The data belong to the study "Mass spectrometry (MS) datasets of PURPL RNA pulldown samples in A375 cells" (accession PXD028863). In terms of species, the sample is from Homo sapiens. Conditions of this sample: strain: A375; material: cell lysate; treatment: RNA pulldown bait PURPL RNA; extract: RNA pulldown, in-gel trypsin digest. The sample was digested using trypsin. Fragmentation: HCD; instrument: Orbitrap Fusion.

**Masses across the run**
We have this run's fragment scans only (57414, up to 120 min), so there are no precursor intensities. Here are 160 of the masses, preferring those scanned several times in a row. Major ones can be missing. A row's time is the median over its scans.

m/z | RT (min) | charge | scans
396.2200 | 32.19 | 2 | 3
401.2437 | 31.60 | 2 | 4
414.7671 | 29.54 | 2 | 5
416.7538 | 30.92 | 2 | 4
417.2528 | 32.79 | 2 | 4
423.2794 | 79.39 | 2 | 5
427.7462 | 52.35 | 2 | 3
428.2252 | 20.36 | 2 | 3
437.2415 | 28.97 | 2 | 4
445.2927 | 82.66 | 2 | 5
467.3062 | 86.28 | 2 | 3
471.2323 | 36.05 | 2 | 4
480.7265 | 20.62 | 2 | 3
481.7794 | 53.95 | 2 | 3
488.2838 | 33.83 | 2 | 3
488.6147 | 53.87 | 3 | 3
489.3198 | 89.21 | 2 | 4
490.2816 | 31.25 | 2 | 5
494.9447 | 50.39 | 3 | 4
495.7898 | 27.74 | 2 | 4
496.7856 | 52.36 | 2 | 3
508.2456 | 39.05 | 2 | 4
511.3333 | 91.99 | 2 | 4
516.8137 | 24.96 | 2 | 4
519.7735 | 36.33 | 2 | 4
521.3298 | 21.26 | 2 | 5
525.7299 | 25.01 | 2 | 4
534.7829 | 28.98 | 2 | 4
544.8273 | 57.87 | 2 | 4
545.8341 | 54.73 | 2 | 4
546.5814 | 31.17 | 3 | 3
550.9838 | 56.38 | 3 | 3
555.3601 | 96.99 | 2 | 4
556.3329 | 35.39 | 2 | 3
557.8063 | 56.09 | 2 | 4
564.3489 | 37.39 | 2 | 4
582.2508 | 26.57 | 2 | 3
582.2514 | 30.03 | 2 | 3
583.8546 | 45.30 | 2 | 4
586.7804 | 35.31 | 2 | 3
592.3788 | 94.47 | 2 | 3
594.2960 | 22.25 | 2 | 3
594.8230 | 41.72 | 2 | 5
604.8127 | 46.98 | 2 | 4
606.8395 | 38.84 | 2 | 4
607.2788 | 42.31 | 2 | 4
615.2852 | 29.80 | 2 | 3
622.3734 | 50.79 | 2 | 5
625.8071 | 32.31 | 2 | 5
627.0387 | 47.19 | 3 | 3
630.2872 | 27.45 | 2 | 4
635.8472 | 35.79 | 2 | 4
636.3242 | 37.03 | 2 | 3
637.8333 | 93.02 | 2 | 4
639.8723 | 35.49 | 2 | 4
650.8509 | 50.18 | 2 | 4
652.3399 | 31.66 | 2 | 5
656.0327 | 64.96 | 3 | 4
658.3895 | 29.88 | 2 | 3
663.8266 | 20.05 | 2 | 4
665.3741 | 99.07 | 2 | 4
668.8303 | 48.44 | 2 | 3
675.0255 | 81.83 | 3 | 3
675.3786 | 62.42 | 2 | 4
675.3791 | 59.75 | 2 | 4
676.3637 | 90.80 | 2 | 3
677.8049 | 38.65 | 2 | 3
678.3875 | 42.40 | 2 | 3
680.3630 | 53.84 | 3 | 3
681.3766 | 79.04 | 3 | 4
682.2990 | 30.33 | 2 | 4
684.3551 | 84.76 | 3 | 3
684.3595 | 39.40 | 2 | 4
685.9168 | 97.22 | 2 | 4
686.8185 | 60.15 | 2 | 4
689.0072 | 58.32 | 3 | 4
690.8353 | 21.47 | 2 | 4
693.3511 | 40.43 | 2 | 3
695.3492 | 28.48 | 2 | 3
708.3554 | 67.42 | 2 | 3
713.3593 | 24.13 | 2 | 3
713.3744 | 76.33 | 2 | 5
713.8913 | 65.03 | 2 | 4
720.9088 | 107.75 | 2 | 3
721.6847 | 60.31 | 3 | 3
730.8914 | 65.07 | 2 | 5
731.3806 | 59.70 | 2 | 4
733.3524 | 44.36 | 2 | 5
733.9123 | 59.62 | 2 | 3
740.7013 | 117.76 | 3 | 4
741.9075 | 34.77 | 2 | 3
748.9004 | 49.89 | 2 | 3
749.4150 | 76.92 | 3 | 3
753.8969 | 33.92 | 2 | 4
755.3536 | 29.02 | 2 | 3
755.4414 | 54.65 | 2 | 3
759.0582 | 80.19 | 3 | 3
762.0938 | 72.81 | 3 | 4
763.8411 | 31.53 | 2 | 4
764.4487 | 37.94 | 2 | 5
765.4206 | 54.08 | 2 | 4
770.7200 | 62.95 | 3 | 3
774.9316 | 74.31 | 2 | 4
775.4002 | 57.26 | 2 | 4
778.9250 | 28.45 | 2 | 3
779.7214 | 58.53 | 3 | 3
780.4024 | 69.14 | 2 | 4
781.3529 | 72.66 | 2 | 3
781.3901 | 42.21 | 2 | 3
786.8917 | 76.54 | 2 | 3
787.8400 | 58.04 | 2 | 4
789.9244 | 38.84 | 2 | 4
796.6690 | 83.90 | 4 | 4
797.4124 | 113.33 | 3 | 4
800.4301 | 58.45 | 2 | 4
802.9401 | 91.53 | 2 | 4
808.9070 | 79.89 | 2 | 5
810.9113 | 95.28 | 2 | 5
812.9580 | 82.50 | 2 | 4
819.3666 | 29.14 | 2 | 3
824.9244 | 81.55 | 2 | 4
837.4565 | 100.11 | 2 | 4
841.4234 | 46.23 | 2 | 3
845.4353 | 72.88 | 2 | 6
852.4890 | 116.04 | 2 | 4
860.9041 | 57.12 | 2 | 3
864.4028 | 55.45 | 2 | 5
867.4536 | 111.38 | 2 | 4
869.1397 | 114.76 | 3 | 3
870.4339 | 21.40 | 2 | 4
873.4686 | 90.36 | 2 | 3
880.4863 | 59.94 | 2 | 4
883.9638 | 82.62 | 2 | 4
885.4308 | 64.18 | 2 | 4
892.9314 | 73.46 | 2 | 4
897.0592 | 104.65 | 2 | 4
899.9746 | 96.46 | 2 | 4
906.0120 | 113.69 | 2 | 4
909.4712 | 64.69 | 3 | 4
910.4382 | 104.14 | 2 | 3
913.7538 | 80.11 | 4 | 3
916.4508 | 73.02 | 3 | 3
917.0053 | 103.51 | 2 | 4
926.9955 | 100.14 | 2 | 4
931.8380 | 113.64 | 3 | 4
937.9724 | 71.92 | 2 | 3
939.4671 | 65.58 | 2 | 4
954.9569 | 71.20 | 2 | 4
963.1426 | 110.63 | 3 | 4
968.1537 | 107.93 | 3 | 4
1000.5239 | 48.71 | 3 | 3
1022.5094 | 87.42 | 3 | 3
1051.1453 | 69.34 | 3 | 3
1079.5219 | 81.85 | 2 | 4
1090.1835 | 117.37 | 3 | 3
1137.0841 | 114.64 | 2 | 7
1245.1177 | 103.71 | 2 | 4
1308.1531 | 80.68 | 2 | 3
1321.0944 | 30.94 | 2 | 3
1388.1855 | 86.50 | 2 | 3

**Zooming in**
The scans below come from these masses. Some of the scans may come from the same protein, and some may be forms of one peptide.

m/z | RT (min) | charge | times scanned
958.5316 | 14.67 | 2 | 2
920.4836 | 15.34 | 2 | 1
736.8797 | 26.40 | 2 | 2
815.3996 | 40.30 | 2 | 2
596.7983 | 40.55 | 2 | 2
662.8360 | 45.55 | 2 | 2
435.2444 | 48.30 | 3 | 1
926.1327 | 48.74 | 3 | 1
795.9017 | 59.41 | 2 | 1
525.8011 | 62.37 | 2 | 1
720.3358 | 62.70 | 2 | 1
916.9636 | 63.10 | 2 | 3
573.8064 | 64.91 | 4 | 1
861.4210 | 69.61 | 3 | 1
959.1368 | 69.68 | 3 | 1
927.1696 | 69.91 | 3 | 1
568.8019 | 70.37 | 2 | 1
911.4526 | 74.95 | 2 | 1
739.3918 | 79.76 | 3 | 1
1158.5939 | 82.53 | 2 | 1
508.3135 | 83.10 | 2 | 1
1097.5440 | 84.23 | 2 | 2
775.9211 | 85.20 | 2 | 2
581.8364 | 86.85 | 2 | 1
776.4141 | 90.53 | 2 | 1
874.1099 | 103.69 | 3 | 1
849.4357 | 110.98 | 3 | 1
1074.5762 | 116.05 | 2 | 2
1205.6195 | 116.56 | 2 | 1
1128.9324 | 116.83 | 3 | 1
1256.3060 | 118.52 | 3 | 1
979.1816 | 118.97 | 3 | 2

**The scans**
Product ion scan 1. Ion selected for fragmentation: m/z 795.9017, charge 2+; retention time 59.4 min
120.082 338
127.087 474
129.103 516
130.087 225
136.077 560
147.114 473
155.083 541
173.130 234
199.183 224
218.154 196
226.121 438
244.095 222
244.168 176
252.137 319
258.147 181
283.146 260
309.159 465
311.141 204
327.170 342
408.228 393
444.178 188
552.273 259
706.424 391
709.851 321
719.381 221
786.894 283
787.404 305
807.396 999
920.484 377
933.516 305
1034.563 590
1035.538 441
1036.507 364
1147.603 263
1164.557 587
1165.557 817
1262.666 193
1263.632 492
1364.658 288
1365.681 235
Best hit: GPATVEDLPSAFEEK as its M+1 isotope - 90%
Source protein: PDZ domain-containing protein GIPC1 (GIPC1, O14908)
Annotated peaks: 807.396 y7+ | 1165.557 y10+ isotope | 1164.557 y10+ | 155.083 b2+ | 129.103 y1-H2O+ | 1263.632 y11+ | 127.087 a2+ | 147.114 y1+ | 309.159 b4-H2O+ | 226.121 b3+ | 408.228 b5-H2O+ | 920.484 y8+ | 327.170 b4+ | 120.082 imm(F) | 709.851 y13-NH3++ | 1364.658 y12+ | 552.273 y4+ | 130.087 y1-NH3+ | 258.147 y2-H2O+

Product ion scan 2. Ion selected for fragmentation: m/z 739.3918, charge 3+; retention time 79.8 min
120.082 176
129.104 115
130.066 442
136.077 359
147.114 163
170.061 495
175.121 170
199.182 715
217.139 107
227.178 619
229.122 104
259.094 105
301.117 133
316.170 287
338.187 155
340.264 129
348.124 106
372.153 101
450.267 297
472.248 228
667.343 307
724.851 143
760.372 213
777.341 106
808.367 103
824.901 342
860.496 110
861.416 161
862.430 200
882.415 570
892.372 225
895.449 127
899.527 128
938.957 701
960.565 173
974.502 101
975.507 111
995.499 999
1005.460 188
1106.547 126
Best hit: IIILDEADSMTDGAQQALRR - 90%
Source protein: Replication factor C subunit 2 (RFC2, P35250)
Annotated peaks: 995.499 y18++ | 199.182 a2+ | 938.957 y17++ | 227.178 b2+ | 882.415 y16++ | 824.901 y15++ | 667.343 y12++ | 450.267 y8++ | 760.372 y14++ | 175.121 y1+ | 724.851 y13++ | 340.264 b3+ | 899.527 y8+ | 348.124 internal-MTD | 229.122 internal-LD | 372.153 internal-DGAQ

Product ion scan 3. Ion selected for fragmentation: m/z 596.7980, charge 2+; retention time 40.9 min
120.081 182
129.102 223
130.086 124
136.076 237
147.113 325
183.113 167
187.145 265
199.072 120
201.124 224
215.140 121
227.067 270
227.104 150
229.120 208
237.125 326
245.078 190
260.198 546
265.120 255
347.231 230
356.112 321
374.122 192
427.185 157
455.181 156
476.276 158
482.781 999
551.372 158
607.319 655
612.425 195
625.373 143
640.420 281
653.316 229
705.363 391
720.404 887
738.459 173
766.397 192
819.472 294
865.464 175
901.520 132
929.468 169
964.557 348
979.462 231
Best hit: EDEGAVASSTVK - 90%
Source protein: CXXC-type zinc finger protein 1 (CXXC1, Q9P0U4)
Annotated peaks: 147.113 y1+ | 356.112 b3-H2O+ | 227.067 b2-H2O+ | 347.231 y3+ | 129.102 y1-H2O+ | 374.122 b3+ | 245.078 b2+ | 130.086 y1-NH3+

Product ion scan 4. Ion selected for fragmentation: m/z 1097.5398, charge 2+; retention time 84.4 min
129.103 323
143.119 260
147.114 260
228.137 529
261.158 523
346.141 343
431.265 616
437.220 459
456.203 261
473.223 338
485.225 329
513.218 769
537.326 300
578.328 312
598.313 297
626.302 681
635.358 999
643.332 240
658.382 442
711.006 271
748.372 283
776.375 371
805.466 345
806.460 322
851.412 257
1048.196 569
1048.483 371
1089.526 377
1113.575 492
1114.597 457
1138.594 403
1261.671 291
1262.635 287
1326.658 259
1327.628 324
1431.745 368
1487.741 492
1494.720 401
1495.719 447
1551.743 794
Best hit: GIGMGNIGPAGM(ox)GMEGIGFGINK - 55%; or GIGMGNIGPAGMGM(ox)EGIGFGINK - 35%
These differ only in where the modification sits.
Source protein: Heterogeneous nuclear ribonucleoprotein M (HNRNPM, P52272)
Annotated peaks, assuming the first: 635.358 y6+ | 1551.743 y16+ | 513.218 b6-NH3+ | 626.302 b7-NH3+ | 431.265 y4+ | 228.137 b3+ | 261.158 y2+ | 1487.741 y16-CH4SO+ | 1495.719 b17-CH4SO+ | 1494.720 y15+ | 776.375 y16++ | 805.466 y8+ | 129.103 y1-H2O+ | 1262.635 y13-CH4SO+ | 143.119 a2+ | 147.114 y1+ | 851.412 b10-NH3+ | 643.332 b7+

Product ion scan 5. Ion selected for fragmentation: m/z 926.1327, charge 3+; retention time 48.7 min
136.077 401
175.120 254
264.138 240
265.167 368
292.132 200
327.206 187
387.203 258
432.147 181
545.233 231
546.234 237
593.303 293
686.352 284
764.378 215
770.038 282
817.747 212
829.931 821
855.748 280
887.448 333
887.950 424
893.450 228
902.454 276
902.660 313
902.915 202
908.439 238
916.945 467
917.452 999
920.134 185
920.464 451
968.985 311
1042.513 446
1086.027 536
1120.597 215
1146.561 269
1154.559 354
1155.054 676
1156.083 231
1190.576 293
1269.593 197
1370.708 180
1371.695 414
Best hit: VINAAHSFYN(deam)GTTTLPISDEDRTPR - 90%
Source protein: GMP synthase [glutamine-hydrolyzing] (GMPS, P49915)
Annotated peaks: 829.931 y15++ | 1155.054 y20++ isotope | 1086.027 y19++ | 920.464 prec-NH3+++ | 1042.513 y18++ | 887.950 y16++ isotope | 136.077 imm(Y) | 265.167 y4++ | 1154.559 y20++ | 887.448 y16++ | 968.985 y17++ | 593.303 y10++ | 387.203 y6++ | 175.120 y1+ | 327.206 b3+ | 920.134 prec-H2O+++

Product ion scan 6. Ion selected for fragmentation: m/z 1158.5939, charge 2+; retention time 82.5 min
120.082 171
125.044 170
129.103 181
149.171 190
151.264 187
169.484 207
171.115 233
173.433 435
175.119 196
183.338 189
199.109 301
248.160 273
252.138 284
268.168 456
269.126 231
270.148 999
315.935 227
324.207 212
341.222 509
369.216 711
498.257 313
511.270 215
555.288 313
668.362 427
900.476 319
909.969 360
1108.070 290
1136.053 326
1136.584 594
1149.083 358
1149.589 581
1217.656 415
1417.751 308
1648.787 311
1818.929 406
Best hit: no peptide assigned

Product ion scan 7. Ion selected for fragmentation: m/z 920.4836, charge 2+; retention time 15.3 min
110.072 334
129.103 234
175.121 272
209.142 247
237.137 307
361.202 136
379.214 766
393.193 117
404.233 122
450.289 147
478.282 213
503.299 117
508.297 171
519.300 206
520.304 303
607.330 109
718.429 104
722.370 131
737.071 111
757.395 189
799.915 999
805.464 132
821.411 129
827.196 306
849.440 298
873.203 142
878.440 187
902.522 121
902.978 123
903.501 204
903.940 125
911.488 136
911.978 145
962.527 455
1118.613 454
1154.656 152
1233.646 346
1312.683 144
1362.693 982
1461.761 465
Best hit: LQHVEDGVLSMQVASAR - 99%
Source protein: Cytoskeleton-associated protein 4 (CKAP4, Q07065)
Annotated peaks: 799.915 y15++ | 1362.693 y13+ | 379.214 b3+ | 1461.761 y14+ | 962.527 y9+ | 1118.613 y11+ | 1233.646 y12+ | 110.072 imm(H) | 237.137 internal-HV | 849.440 y8+ | 175.121 y1+ | 209.142 internal-HV-CO | 478.282 b4+ | 878.440 b8+ | 450.289 a4+ | 911.978 prec-NH3++ | 911.488 prec-H2O++ | 361.202 b3-H2O+ | 722.370 y14-H2O++ | 404.233 y4+ | 503.299 y5+ | 607.330 b5+

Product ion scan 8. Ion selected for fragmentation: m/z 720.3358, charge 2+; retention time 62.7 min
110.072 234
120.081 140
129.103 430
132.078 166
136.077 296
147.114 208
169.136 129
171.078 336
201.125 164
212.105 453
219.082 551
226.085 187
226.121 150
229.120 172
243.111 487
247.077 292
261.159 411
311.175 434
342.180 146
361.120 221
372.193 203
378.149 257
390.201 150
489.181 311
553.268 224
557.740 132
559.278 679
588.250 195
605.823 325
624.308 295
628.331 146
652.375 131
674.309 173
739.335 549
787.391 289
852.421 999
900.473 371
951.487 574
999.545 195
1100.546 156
Best hit: DMNQVLDAYENK - 99%
Source protein: Tryptophan--tRNA ligase, cytoplasmic (WARS1, P23381)
Annotated peaks: 852.421 y7+ | 951.487 y8+ | 219.082 a2+ | 739.335 y6+ | 243.111 internal-NQ | 129.103 y1-H2O+ | 261.159 y2+ | 489.181 b4+ | 136.077 imm(Y) | 624.308 y5+ | 247.077 b2+ | 553.268 y4+ | 361.120 b3+ | 147.114 y1+ | 372.193 y3-H2O+ | 588.250 b5+ | 390.201 y3+ | 342.180 internal-NQV
Probably co-isolated: IDPNVLLDPADEK, charge 2, m/z 719.88; its peaks: 229.120 b2+ | 559.278 y5+ | 652.375 b6+ | 674.309 y6+ | 787.391 y7+ | 900.473 y8+ | 999.545 y9+

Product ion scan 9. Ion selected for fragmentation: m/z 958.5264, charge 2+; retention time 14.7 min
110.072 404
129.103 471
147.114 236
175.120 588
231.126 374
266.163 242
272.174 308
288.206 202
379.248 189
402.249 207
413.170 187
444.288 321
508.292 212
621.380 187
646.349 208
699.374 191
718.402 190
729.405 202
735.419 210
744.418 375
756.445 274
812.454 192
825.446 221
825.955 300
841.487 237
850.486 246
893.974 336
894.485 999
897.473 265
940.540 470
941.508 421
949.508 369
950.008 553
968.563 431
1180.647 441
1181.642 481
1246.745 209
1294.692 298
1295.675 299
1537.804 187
Best hit: KHLEIN(deam)PDHSIIETLR - 40%
Source protein: Heat shock protein HSP 90-alpha (HSP90AA1, P07900), if the peptide is right
Annotated peaks: 894.485 y15++ | 175.120 y1+ | 950.008 prec-NH3++ | 1181.642 y10+ isotope | 1180.647 y10+ | 968.563 y8+ | 110.072 imm(H) | 949.508 prec-H2O++ | 825.955 y14++ | 1295.675 y11+ | 266.163 b2+ | 508.292 b4+ | 288.206 y2+ | 718.402 b6-H2O+ | 379.248 b3+ | 621.380 b5+ | 1537.804 y13+

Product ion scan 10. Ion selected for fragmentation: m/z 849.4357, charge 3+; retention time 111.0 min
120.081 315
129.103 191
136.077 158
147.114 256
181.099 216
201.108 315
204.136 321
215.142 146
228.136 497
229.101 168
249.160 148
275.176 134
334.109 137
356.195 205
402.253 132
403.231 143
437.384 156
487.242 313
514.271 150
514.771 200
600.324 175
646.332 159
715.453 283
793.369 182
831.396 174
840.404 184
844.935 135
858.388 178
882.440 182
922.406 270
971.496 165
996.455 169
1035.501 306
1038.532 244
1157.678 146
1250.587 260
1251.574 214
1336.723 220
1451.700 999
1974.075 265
Best hit: VQQMIGQIDGLISQLEM(ox)DQQAGK - 90%
Source protein: Mitochondrial proton/calcium exchanger protein (LETM1, O95202)
Annotated peaks: 228.136 b2+ | 204.136 y2+ | 487.242 b4+ | 1035.501 y9+ | 922.406 y8+ | 1250.587 y11+ | 147.114 y1+ | 356.195 b3+ | 129.103 y1-H2O+ | 793.369 y7+ | 600.324 b5+ | 971.496 y9-CH4SO+ | 646.332 y6+ | 514.271 y5-NH3+ | 403.231 y4+ | 275.176 y3+

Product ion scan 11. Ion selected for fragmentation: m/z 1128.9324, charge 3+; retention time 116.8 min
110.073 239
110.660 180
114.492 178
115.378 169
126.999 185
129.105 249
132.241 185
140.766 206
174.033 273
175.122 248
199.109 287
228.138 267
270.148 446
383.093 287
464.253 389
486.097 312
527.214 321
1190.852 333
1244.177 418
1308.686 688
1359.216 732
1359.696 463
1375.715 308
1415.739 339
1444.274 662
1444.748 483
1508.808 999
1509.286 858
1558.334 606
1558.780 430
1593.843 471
Best hit: no reliable match

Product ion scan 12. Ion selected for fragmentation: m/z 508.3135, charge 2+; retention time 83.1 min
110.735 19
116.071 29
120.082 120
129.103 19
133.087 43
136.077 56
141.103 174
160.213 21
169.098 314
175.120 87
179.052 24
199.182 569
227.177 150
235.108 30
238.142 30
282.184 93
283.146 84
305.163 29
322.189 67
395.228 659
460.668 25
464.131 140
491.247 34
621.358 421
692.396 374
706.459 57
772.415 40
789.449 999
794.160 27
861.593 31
Best hit: IIPAIWFR - 99%
Source protein: Endoplasmic reticulum-Golgi intermediate compartment protein 1 (ERGIC1, Q969X5)
Annotated peaks: 789.449 y6+ | 395.228 y6++ | 199.182 a2+ | 621.358 y4+ | 692.396 y5+ | 169.098 internal-PA | 141.103 internal-PA-CO | 227.177 b2+ | 120.082 imm(F) | 282.184 internal-IPA | 175.120 y1+ | 322.189 y2+ | 772.415 y6-NH3+ | 491.247 y3-NH3+ | 305.163 y2-NH3+

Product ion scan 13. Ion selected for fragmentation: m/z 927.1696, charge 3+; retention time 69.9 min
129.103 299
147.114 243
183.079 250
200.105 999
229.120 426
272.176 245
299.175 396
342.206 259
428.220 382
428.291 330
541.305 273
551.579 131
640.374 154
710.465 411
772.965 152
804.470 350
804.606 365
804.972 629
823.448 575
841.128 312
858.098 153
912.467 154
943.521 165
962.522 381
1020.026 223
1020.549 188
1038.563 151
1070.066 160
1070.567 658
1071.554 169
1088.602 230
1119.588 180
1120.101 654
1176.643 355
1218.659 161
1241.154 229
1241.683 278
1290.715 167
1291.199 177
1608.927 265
Best hit: AQVEIVTDGEEPAEM(ox)IQ(deam)VLGPKPALK - 80%
Source protein: Macrophage-capping protein (CAPG, P40121), if the peptide is right
Annotated peaks: 200.105 b2+ | 1070.567 y20++ | 1120.101 y21++ | 804.972 y15++ | 229.120 internal-VE | 710.465 y7+ | 299.175 b3+ | 428.220 b4+ | 962.522 y18++ | 1176.643 y22++ | 428.291 y4+ | 129.103 y1-H2O+ | 541.305 b5+ | 1608.927 y15+ | 342.206 internal-VEI | 183.079 b2-NH3+ | 147.114 y1+ | 1241.154 y23++ | 1020.026 y19++ | 640.374 b6+ | 772.965 y15-CH4SO++ | 1038.563 y20-CH4SO++

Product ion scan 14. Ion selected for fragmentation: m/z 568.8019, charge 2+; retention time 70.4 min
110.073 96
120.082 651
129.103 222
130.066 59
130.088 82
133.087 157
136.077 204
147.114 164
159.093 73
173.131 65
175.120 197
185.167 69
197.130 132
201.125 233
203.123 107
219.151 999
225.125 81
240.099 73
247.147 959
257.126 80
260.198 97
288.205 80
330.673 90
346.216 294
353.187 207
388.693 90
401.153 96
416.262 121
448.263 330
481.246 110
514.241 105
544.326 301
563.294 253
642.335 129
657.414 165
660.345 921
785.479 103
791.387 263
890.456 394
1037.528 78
Best hit: VFVMPN(deam)GMLK - 99%
Source protein: Proteasome activator complex subunit 3 (PSME3, P61289)
Annotated peaks: 219.151 a2+ | 247.147 b2+ | 660.345 y6+ | 120.082 imm(F) | 890.456 y8+ | 448.263 y4+ | 346.216 b3+ | 791.387 y7+ | 563.294 y5+ | 129.103 y1-H2O+ | 147.114 y1+ | 514.241 internal-PN(deam)GML | 260.198 y2+ | 401.153 internal-MPN(deam)G | 330.673 y6++ | 130.088 y1-NH3+ | 1037.528 y9+

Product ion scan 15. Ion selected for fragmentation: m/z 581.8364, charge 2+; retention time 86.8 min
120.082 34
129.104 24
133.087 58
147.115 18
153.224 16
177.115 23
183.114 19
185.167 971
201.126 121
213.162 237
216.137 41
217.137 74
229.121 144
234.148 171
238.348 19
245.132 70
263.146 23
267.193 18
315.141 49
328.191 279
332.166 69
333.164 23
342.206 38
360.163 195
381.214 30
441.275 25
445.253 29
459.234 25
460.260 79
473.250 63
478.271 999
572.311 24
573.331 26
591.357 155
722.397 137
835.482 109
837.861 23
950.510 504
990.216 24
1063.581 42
Best hit: LVDLVNASFGK - 90%
Source protein: N-acetylglutamate synthase, mitochondrial (NAGS, Q8N159)
Annotated peaks: 185.167 a2+ | 950.510 y9+ | 328.191 b3+ | 213.162 b2+ | 229.121 internal-DL | 722.397 y7+ | 201.126 internal-DL-CO | 835.482 y8+ | 120.082 imm(F) | 573.331 prec-NH3++ | 441.275 b4+ | 129.104 y1-H2O+ | 147.115 y1+

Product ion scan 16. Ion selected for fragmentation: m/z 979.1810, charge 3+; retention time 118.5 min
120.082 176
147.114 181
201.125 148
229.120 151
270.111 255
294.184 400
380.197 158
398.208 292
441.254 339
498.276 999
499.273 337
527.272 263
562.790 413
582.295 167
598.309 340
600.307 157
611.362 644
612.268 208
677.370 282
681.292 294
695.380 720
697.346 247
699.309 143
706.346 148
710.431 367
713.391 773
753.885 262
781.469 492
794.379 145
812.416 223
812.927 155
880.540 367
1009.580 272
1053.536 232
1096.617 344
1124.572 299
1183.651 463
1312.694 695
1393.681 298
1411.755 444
Best hit: TGPAATTLPDGAAAESLVESSEVAVIGFFK - 99%
Source protein: Protein disulfide-isomerase (P4HB, P07237)
Annotated peaks: 498.276 y4+ | 713.391 b8+ | 695.380 b8-H2O+ | 1312.694 y12+ | 611.362 y5+ | 781.469 y7+ | 1183.651 y11+ | 1411.755 y13+ | 294.184 y2+ | 710.431 y6+ | 880.540 y8+ | 1096.617 y10+ | 441.254 y3+ | 1124.572 b13+ | 1393.681 b16-H2O+ | 398.208 b5+ | 1009.580 y9+ | 270.111 internal-PDG | 1053.536 b12+ | 147.114 y1+ | 120.082 imm(F) | 582.295 b7-H2O+ | 380.197 b5-H2O+ | 600.307 b7+ | 229.120 internal-VE | 201.125 internal-SL

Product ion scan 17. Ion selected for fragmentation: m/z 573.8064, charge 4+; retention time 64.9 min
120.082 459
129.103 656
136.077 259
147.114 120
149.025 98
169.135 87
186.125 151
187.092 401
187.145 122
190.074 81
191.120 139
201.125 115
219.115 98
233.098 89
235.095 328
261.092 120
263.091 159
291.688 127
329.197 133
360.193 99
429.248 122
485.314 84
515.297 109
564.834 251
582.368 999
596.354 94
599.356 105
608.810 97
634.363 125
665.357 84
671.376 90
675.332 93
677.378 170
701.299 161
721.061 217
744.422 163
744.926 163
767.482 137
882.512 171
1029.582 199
Best hit: MMEN(deam)GIKPVYVFDGKPPQLK - 90%
Source protein: Flap endonuclease 1 (FEN1, P39748)
Annotated peaks: 582.368 y5+ | 129.103 y1-H2O+ | 120.082 imm(F) | 235.095 a2+ | 136.077 imm(Y) | 564.834 y10++ | 721.061 y19+++ | 1029.582 y9+ | 882.512 y8+ | 677.378 y18+++ | 744.926 y13++ isotope | 744.422 y13++ | 263.091 b2+ | 186.125 internal-GK | 767.482 y7+ | 291.688 y5++ | 634.363 y17+++ | 147.114 y1+ | 261.092 internal-ME | 515.297 y9++ | 360.193 internal-PVY | 233.098 internal-ME-CO | 485.314 y4+

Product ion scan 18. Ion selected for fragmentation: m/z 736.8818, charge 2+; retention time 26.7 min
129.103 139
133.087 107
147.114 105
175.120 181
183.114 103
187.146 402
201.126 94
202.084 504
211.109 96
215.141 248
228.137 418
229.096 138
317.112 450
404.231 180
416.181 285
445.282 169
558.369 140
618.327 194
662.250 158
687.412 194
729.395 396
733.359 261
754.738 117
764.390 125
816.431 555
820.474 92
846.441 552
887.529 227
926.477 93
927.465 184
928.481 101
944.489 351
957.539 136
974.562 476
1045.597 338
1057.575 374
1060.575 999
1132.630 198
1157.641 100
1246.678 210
Best hit: NSDVLQSPLDSAAR - 99%
Source protein: Procollagen galactosyltransferase 1 (COLGALT1, Q8NBJ5)
Annotated peaks: 816.431 y8+ | 202.084 b2+ | 317.112 b3+ | 729.395 y7+ | 1057.575 y10+ | 944.489 y9+ | 416.181 b4+ | 927.465 y9-NH3+ | 175.120 y1+ | 404.231 y4+ | 926.477 y9-H2O+

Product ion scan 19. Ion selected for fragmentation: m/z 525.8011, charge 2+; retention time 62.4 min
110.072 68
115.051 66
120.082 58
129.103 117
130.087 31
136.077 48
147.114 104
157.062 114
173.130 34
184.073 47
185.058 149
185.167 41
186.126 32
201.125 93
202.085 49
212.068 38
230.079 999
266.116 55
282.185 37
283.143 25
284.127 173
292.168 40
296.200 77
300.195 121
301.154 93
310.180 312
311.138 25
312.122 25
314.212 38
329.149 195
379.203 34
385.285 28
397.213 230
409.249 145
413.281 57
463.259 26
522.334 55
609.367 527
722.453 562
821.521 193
Best hit: NN(deam)VLVLYSK - 60%; or N(deam)NVLVLYSK - 35%
These differ only in where the modification sits.
Source protein: Protein disulfide-isomerase A5 (PDIA5, Q14554)
Annotated peaks, assuming the first: 230.079 b2+ | 722.453 y6+ | 609.367 y5+ | 397.213 y3+ | 329.149 b3+ | 821.521 y7+ | 129.103 y1-H2O+ | 147.114 y1+ | 301.154 a3+ | 202.085 a2+ | 136.077 imm(Y) | 212.068 b2-H2O+ | 379.203 y3-H2O+ | 130.087 y1-NH3+ | 463.259 internal-VLYS | 311.138 b3-H2O+ | 312.122 b3-NH3+

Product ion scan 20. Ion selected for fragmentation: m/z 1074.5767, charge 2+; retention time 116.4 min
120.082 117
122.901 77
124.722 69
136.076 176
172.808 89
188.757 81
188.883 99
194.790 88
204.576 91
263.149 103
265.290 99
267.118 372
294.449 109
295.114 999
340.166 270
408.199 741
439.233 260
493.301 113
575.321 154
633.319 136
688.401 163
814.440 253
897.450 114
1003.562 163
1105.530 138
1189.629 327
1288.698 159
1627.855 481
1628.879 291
Best hit: YMLLPNQVWDSIIQQATK - 90%
Source protein: Exportin-1 (XPO1, O14980)
Annotated peaks: 295.114 b2+ | 408.199 b3+ | 1627.855 y14+ | 267.118 a2+ | 1189.629 y10+ | 340.166 internal-PNQ | 439.233 internal-PNQV | 814.440 y14++ | 136.076 imm(Y) | 688.401 y6+ | 1003.562 y9+ | 1288.698 y11+ | 575.321 y5+

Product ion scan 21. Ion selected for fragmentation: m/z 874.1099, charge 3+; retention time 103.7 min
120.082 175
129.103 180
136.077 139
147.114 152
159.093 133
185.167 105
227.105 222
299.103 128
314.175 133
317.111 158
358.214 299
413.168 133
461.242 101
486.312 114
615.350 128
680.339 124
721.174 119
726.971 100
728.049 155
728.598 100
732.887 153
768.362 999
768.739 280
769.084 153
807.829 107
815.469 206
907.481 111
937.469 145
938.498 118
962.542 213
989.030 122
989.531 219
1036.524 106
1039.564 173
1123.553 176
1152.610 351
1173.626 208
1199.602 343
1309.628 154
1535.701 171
Best hit: GGSDPETTGIQ(deam)IWSEVFTVEKPGGK - 60%
Source protein: Atlastin-3 (ATL3, Q6DD88), if the peptide is right
Annotated peaks: 1152.610 y21++ | 358.214 y4+ | 989.531 y18++ isotope | 962.542 y9+ | 1173.626 y11-NH3+ | 815.469 y8+ | 129.103 y1-H2O+ | 1123.553 b21-NH3++ | 120.082 imm(F) | 1039.564 y19++ | 317.111 b4+ | 147.114 y1+ | 159.093 imm(W) | 299.103 b4-H2O+ | 615.350 y6+ | 989.030 y18++ | 938.498 y17++ | 486.312 y5+

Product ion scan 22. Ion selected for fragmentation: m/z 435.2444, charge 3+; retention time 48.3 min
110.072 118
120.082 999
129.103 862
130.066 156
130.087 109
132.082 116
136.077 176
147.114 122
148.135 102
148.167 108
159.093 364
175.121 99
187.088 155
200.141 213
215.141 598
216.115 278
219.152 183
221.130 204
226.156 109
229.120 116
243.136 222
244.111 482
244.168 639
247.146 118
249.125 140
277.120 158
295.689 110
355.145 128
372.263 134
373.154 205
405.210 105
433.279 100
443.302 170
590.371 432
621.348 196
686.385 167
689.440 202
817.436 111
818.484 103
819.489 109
Best hit: LEGWEVFAKPK - 99%
Source protein: NADH dehydrogenase [ubiquinone] 1 alpha subcomplex subunit 11 (NDUFA11, Q86Y39)
Annotated peaks: 120.082 imm(F) | 129.103 y1-H2O+ | 244.168 y2+ | 215.141 a2+ | 244.111 internal-GW | 590.371 y5+ | 159.093 imm(W) | 216.115 internal-GW-CO | 243.136 b2+ | 200.141 internal-AK | 373.154 internal-EGW | 689.440 y6+ | 219.152 internal-VF-CO | 443.302 y4+ | 372.263 y3+ | 355.145 internal-EGW-H2O | 147.114 y1+ | 247.146 internal-VF | 229.120 internal-EV | 295.689 y5++ | 130.087 y1-NH3+ | 226.156 y2-H2O+ | 819.489 y7+ isotope | 818.484 y7+

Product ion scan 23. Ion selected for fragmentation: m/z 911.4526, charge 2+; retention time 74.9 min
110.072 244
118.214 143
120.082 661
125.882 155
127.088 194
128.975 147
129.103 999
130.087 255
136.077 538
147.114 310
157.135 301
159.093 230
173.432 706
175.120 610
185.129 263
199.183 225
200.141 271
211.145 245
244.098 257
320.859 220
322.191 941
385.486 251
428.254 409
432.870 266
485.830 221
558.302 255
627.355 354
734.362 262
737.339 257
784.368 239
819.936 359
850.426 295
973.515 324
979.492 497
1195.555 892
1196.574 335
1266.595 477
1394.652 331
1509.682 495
Best hit: KALDQASEEIWNDFR - 99%
Source protein: Methionine aminopeptidase 2 (METAP2, P50579)
Annotated peaks: 322.191 y2+ | 1195.555 y9+ | 120.082 imm(F) | 175.120 y1+ | 979.492 y7+ | 1509.682 y12+ | 1266.595 y10+ | 428.254 b4+ | 627.355 b6+ | 1394.652 y11+ | 157.135 internal-AL-CO | 850.426 y6+ | 200.141 b2+ | 185.129 internal-AL | 244.098 internal-DQ | 737.339 y5+ | 159.093 imm(W)

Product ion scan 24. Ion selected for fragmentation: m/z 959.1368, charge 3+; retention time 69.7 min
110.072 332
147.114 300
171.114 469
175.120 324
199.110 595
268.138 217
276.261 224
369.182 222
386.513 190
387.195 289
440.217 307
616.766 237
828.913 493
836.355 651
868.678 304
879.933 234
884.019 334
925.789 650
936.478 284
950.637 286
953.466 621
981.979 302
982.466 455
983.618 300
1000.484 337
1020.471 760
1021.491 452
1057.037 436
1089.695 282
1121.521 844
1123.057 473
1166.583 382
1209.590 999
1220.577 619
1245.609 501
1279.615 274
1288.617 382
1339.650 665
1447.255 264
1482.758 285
Best hit: TPTSASSMLELETGLHVTPSPSESSSSR - 90%
Source protein: Phosphatidylinositide phosphatase SAC2 (INPP5F, Q9Y2H2)
Annotated peaks: 1209.590 y23++ | 1121.521 y11+ | 1020.471 y10+ | 1339.650 y13-H2O+ | 953.466 prec-NH3+++ | 1220.577 y12+ | 199.110 b2+ | 171.114 a2+ | 1057.037 y20++ | 1288.617 y25++ | 1000.484 y19++ | 110.072 imm(H) | 175.120 y1+ | 440.217 b5-H2O+ | 387.195 b4+ | 1279.615 y25-H2O++ | 369.182 b4-H2O+

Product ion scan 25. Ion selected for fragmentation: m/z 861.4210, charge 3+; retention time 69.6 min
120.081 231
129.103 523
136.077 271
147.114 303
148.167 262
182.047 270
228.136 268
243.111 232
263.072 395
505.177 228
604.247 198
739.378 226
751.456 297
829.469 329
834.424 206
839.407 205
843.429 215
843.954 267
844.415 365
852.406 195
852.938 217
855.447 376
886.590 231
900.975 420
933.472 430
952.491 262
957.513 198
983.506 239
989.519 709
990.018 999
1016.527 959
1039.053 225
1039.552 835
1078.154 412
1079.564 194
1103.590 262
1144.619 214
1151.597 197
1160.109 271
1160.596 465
Best hit: DM(ox)NQVLDAYEN(deam)KKPFYLYTGR - 80%
Source protein: Tryptophan--tRNA ligase, cytoplasmic (WARS1, P23381), if the peptide is right
Annotated peaks: 990.018 y16++ | 1016.527 y8+ | 1039.552 y17++ | 1160.596 y19++ | 933.472 y15++ | 263.072 b2+ | 136.077 imm(Y) | 1103.590 y18++ | 120.081 imm(F) | 505.177 b4+ | 1144.619 y9+ | 604.247 b5+ | 1151.597 y19-H2O++

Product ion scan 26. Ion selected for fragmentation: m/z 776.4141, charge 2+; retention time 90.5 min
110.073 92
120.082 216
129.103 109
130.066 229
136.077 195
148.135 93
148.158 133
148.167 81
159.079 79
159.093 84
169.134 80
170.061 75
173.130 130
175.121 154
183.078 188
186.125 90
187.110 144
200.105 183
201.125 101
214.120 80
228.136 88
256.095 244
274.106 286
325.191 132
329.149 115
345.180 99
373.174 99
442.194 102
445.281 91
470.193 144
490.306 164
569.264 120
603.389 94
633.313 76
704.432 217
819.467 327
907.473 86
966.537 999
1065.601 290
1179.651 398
Best hit: GTDVNVFN(deam)TILTTR - 99%
Source protein: Annexin A1 (ANXA1, P04083)
Annotated peaks: 966.537 y8+ | 1179.651 y10+ | 819.467 y7+ | 1065.601 y9+ | 274.106 b3+ | 256.095 b3-H2O+ | 704.432 y6+ | 120.082 imm(F) | 490.306 y4+ | 175.121 y1+ | 470.193 b5-NH3+ | 569.264 b6-NH3+ | 329.149 internal-DVN | 373.174 b4+ | 345.180 a4+ | 603.389 y5+ | 186.125 internal-VN-CO | 214.120 internal-VN | 159.079 b2+

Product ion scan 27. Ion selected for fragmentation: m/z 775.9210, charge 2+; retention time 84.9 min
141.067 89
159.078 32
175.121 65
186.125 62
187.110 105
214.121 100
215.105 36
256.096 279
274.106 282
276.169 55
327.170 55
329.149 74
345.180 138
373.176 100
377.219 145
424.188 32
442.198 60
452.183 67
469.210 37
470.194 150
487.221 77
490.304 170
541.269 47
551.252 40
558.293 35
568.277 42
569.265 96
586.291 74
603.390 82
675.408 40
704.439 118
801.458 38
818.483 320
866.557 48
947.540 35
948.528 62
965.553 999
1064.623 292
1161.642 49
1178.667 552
Relative to scan 26, this peptide measures about 0.99 Da lighter. The peaks in common include scan 26's b2+, b3+, b4+, y1+, y4+, y5+ and y6+. Shifted by that mass: that scan's y7+ to 818.483, y8+ to 965.553, y9+ to 1064.623, y10+ to 1178.667.
Best hit: GTDVNVFNTILTTR - 99%
Source protein: Annexin A1 (ANXA1, P04083)
Annotated peaks: 965.553 y8+ | 1178.667 y10+ | 818.483 y7+ | 1064.623 y9+ | 274.106 b3+ | 256.096 b3-H2O+ | 490.304 y4+ | 470.194 b5-NH3+ | 377.219 y3+ | 345.180 a4+ | 704.439 y6+ | 187.110 internal-DV-CO | 373.176 b4+ | 214.121 internal-VN | 569.265 b6-NH3+ | 141.067 b2-H2O+ | 603.390 y5+ | 487.221 b5+ | 329.149 internal-DVN | 586.291 b6+ | 175.121 y1+ | 186.125 internal-VN-CO | 948.528 y8-NH3+ | 276.169 y2+ | 1161.642 y10-NH3+ | 568.277 b6-H2O+ | 801.458 y7-NH3+ | 469.210 b5-H2O+ | 215.105 internal-DV | 947.540 y8-H2O+ | 558.293 a6+ | 159.078 b2+

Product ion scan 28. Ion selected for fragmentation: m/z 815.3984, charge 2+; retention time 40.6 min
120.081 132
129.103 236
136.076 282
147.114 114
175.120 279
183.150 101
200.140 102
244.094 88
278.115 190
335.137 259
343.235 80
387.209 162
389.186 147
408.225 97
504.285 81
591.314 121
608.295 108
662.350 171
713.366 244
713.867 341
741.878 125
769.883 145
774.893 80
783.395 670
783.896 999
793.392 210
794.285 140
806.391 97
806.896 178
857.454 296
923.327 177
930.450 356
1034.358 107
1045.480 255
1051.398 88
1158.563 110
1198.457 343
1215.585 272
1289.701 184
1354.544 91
Best hit: M(ox)GPLGLDHMASSIER - 99%
Source protein: Heterogeneous nuclear ribonucleoprotein M (HNRNPM, P52272)
Annotated peaks: 783.896 prec-CH4SO++ isotope | 783.395 prec-CH4SO++ | 930.450 y8+ | 713.867 y13++ isotope | 175.120 y1+ | 1215.585 y11+ | 1045.480 y9+ | 713.366 y13++ | 793.392 y7+ | 806.896 prec-H2O++ isotope | 662.350 y6+ | 741.878 y14++ | 591.314 y5+ | 1158.563 y10+ | 608.295 y11++ | 806.391 prec-H2O++ | 408.225 b5-CH4SO+ | 504.285 y4+

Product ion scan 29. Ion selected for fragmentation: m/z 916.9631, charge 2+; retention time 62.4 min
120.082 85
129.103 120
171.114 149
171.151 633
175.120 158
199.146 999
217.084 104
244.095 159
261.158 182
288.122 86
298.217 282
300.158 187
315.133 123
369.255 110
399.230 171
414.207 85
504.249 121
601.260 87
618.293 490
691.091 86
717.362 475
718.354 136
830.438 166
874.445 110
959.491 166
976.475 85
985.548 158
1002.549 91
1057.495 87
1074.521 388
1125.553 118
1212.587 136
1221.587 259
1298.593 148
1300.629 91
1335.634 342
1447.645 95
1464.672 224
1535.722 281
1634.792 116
Best hit: VVVAENFDEIVNNENK - 99%
Source protein: Protein disulfide-isomerase A3 (PDIA3, P30101)
Annotated peaks: 199.146 b2+ | 171.151 a2+ | 618.293 y5+ | 717.362 y6+ | 1074.521 y9+ | 1335.634 y11+ | 298.217 b3+ | 1535.722 y13+ | 1221.587 y10+ | 1464.672 y12+ | 300.158 internal-VAE | 261.158 y2+ | 399.230 internal-VVAE | 959.491 y8+ | 830.438 y7+ | 244.095 internal-EN | 171.114 internal-VA | 315.133 internal-AEN | 504.249 y4+ | 129.103 y1-H2O+ | 1634.792 y14+ | 874.445 b8+ | 369.255 b4+ | 1447.645 y12-NH3+ | 1057.495 y9-NH3+ | 601.260 y5-NH3+ | 120.082 imm(F) | 414.207 internal-VAEN

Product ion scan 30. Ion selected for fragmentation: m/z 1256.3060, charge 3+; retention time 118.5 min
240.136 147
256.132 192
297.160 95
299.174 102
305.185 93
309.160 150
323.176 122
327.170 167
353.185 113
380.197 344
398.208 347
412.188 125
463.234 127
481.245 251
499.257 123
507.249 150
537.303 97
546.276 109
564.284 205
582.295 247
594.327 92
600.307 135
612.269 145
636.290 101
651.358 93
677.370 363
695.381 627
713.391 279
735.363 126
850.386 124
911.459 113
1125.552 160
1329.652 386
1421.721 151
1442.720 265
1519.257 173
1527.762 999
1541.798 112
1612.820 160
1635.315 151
Compared with scan 16, this peptide measures about 831.37 Da heavier. Recurring here: that scan's b5+, b7+ and b8+. Moved by the same mass: that scan's y2+ to 1125.552 (y10+ here), y4+ to 1329.652 (y12+ here), y5+ to 1442.720 (y13+ here), y6+ to 1541.798 (y14+ here), y7+ to 1612.820 (y15+ here).
Best hit: TGPAATTLPDGAAAESLVESSEVAVIGFFKDVESDSAK - 90%
Source protein: Protein disulfide-isomerase (P4HB, P07237)
Annotated peaks: 1527.762 y30++ | 695.381 b8-H2O+ | 1329.652 y12+ | 398.208 b5+ | 380.197 b5-H2O+ | 713.391 b8+ | 1442.720 y13+ | 481.245 b6-H2O+ | 582.295 b7-H2O+ | 256.132 b3+ | 1519.257 y30-NH3++ | 327.170 b4+ | 1125.552 y10+ | 1612.820 y15+ | 1421.721 y28++ | 309.160 b4-H2O+ | 507.249 y5+ | 240.136 internal-PAA | 600.307 b7+ | 735.363 y7+ | 412.188 internal-PDGAA | 850.386 y8+ | 499.257 b6+ | 1541.798 y14+ | 299.174 a4+ | 636.290 y6+ | 297.160 internal-GPAA | 305.185 y3+

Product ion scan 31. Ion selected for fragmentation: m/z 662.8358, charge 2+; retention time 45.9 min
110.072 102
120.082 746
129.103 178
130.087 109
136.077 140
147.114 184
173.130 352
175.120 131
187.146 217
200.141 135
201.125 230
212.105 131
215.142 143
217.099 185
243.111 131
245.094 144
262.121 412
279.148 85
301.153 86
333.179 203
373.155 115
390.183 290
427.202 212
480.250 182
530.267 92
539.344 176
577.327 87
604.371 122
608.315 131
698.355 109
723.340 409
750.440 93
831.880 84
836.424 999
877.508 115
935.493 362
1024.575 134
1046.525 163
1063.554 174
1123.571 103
Best hit: FNQVLDQFGEK - 99%
Source protein: 26S proteasome non-ATPase regulatory subunit 3 (PSMD3, O43242)
Annotated peaks: 836.424 y7+ | 120.082 imm(F) | 262.121 b2+ | 723.340 y6+ | 935.493 y8+ | 390.183 b3+ | 333.179 y3+ | 147.114 y1+ | 480.250 y4+ | 129.103 y1-H2O+ | 1063.554 y9+ | 1046.525 y9-NH3+ | 245.094 b2-NH3+ | 243.111 internal-NQ | 608.315 y5+ | 373.155 b3-NH3+ | 130.087 y1-NH3+

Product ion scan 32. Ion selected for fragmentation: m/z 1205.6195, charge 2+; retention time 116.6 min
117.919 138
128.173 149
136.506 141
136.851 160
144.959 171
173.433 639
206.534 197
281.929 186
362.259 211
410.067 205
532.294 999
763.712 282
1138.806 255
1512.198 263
Best hit: EFVRQYYTLLNQAPDM(ox)LHR - 60%
Source protein: Ras GTPase-activating protein-binding protein 1 (G3BP1, Q13283), if the peptide is right
Annotated peaks: 532.294 b4+

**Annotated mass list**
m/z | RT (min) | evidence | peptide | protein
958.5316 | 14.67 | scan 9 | KHLEIN(deam)PDHSIIETLR (only a guess) | HSP90AA1, if the peptide is right
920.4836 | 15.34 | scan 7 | LQHVEDGVLSMQVASAR | CKAP4
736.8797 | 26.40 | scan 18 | NSDVLQSPLDSAAR | COLGALT1
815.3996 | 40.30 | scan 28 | M(ox)GPLGLDHMASSIER | HNRNPM
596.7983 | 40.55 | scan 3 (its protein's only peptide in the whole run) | EDEGAVASSTVK | CXXC1 (rests on one peptide)
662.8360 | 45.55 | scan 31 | FNQVLDQFGEK | PSMD3
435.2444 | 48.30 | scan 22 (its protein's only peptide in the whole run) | LEGWEVFAKPK | NDUFA11 (rests on one peptide)
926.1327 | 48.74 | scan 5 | VINAAHSFYN(deam)GTTTLPISDEDRTPR | GMPS
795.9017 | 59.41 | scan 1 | GPATVEDLPSAFEEK as its M+1 isotope | GIPC1
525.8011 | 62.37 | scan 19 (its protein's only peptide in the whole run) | NN(deam)VLVLYSK (site uncertain) | PDIA5 (rests on one peptide)
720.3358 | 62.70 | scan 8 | DMNQVLDAYENK | WARS1
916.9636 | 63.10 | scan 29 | VVVAENFDEIVNNENK | PDIA3
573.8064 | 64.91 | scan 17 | MMEN(deam)GIKPVYVFDGKPPQLK | FEN1
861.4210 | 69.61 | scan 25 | DM(ox)NQVLDAYEN(deam)KKPFYLYTGR (uncertain) | WARS1, if the peptide is right
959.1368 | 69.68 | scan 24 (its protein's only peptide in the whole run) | TPTSASSMLELETGLHVTPSPSESSSSR | INPP5F (rests on one peptide)
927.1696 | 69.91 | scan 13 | AQVEIVTDGEEPAEM(ox)IQ(deam)VLGPKPALK (uncertain) | CAPG, if the peptide is right
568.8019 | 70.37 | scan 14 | VFVMPN(deam)GMLK | PSME3
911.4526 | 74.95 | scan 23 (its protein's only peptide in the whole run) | KALDQASEEIWNDFR | METAP2 (rests on one peptide)
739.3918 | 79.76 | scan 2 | IIILDEADSMTDGAQQALRR | RFC2
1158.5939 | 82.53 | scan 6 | no label | -
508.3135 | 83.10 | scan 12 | IIPAIWFR | ERGIC1
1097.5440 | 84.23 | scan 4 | GIGMGNIGPAGM(ox)GMEGIGFGINK (site uncertain) | HNRNPM
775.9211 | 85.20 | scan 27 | GTDVNVFNTILTTR | ANXA1
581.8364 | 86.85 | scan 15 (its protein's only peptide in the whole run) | LVDLVNASFGK | NAGS (rests on one peptide)
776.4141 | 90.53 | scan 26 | GTDVNVFN(deam)TILTTR | ANXA1
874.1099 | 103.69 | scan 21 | GGSDPETTGIQ(deam)IWSEVFTVEKPGGK (uncertain) | ATL3, if the peptide is right
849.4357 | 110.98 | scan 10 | VQQMIGQIDGLISQLEM(ox)DQQAGK | LETM1
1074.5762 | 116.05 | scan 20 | YMLLPNQVWDSIIQQATK | XPO1
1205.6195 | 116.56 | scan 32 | EFVRQYYTLLNQAPDM(ox)LHR (uncertain) | G3BP1, if the peptide is right
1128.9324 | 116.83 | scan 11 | no label | -
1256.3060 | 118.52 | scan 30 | TGPAATTLPDGAAAESLVESSEVAVIGFFKDVESDSAK | P4HB
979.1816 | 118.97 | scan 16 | TGPAATTLPDGAAAESLVESSEVAVIGFFK | P4HB

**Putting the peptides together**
- Scans 4 and 28: 2 peptides of Heterogeneous nuclear ribonucleoprotein M (HNRNPM, P52272). These scans cover residues 323-345 and 457-471 of its 730 residues.
- Scans 16 and 30: 2 peptides of Protein disulfide-isomerase (P4HB, P07237). These scans cover residues 133-170 of its 508 residues.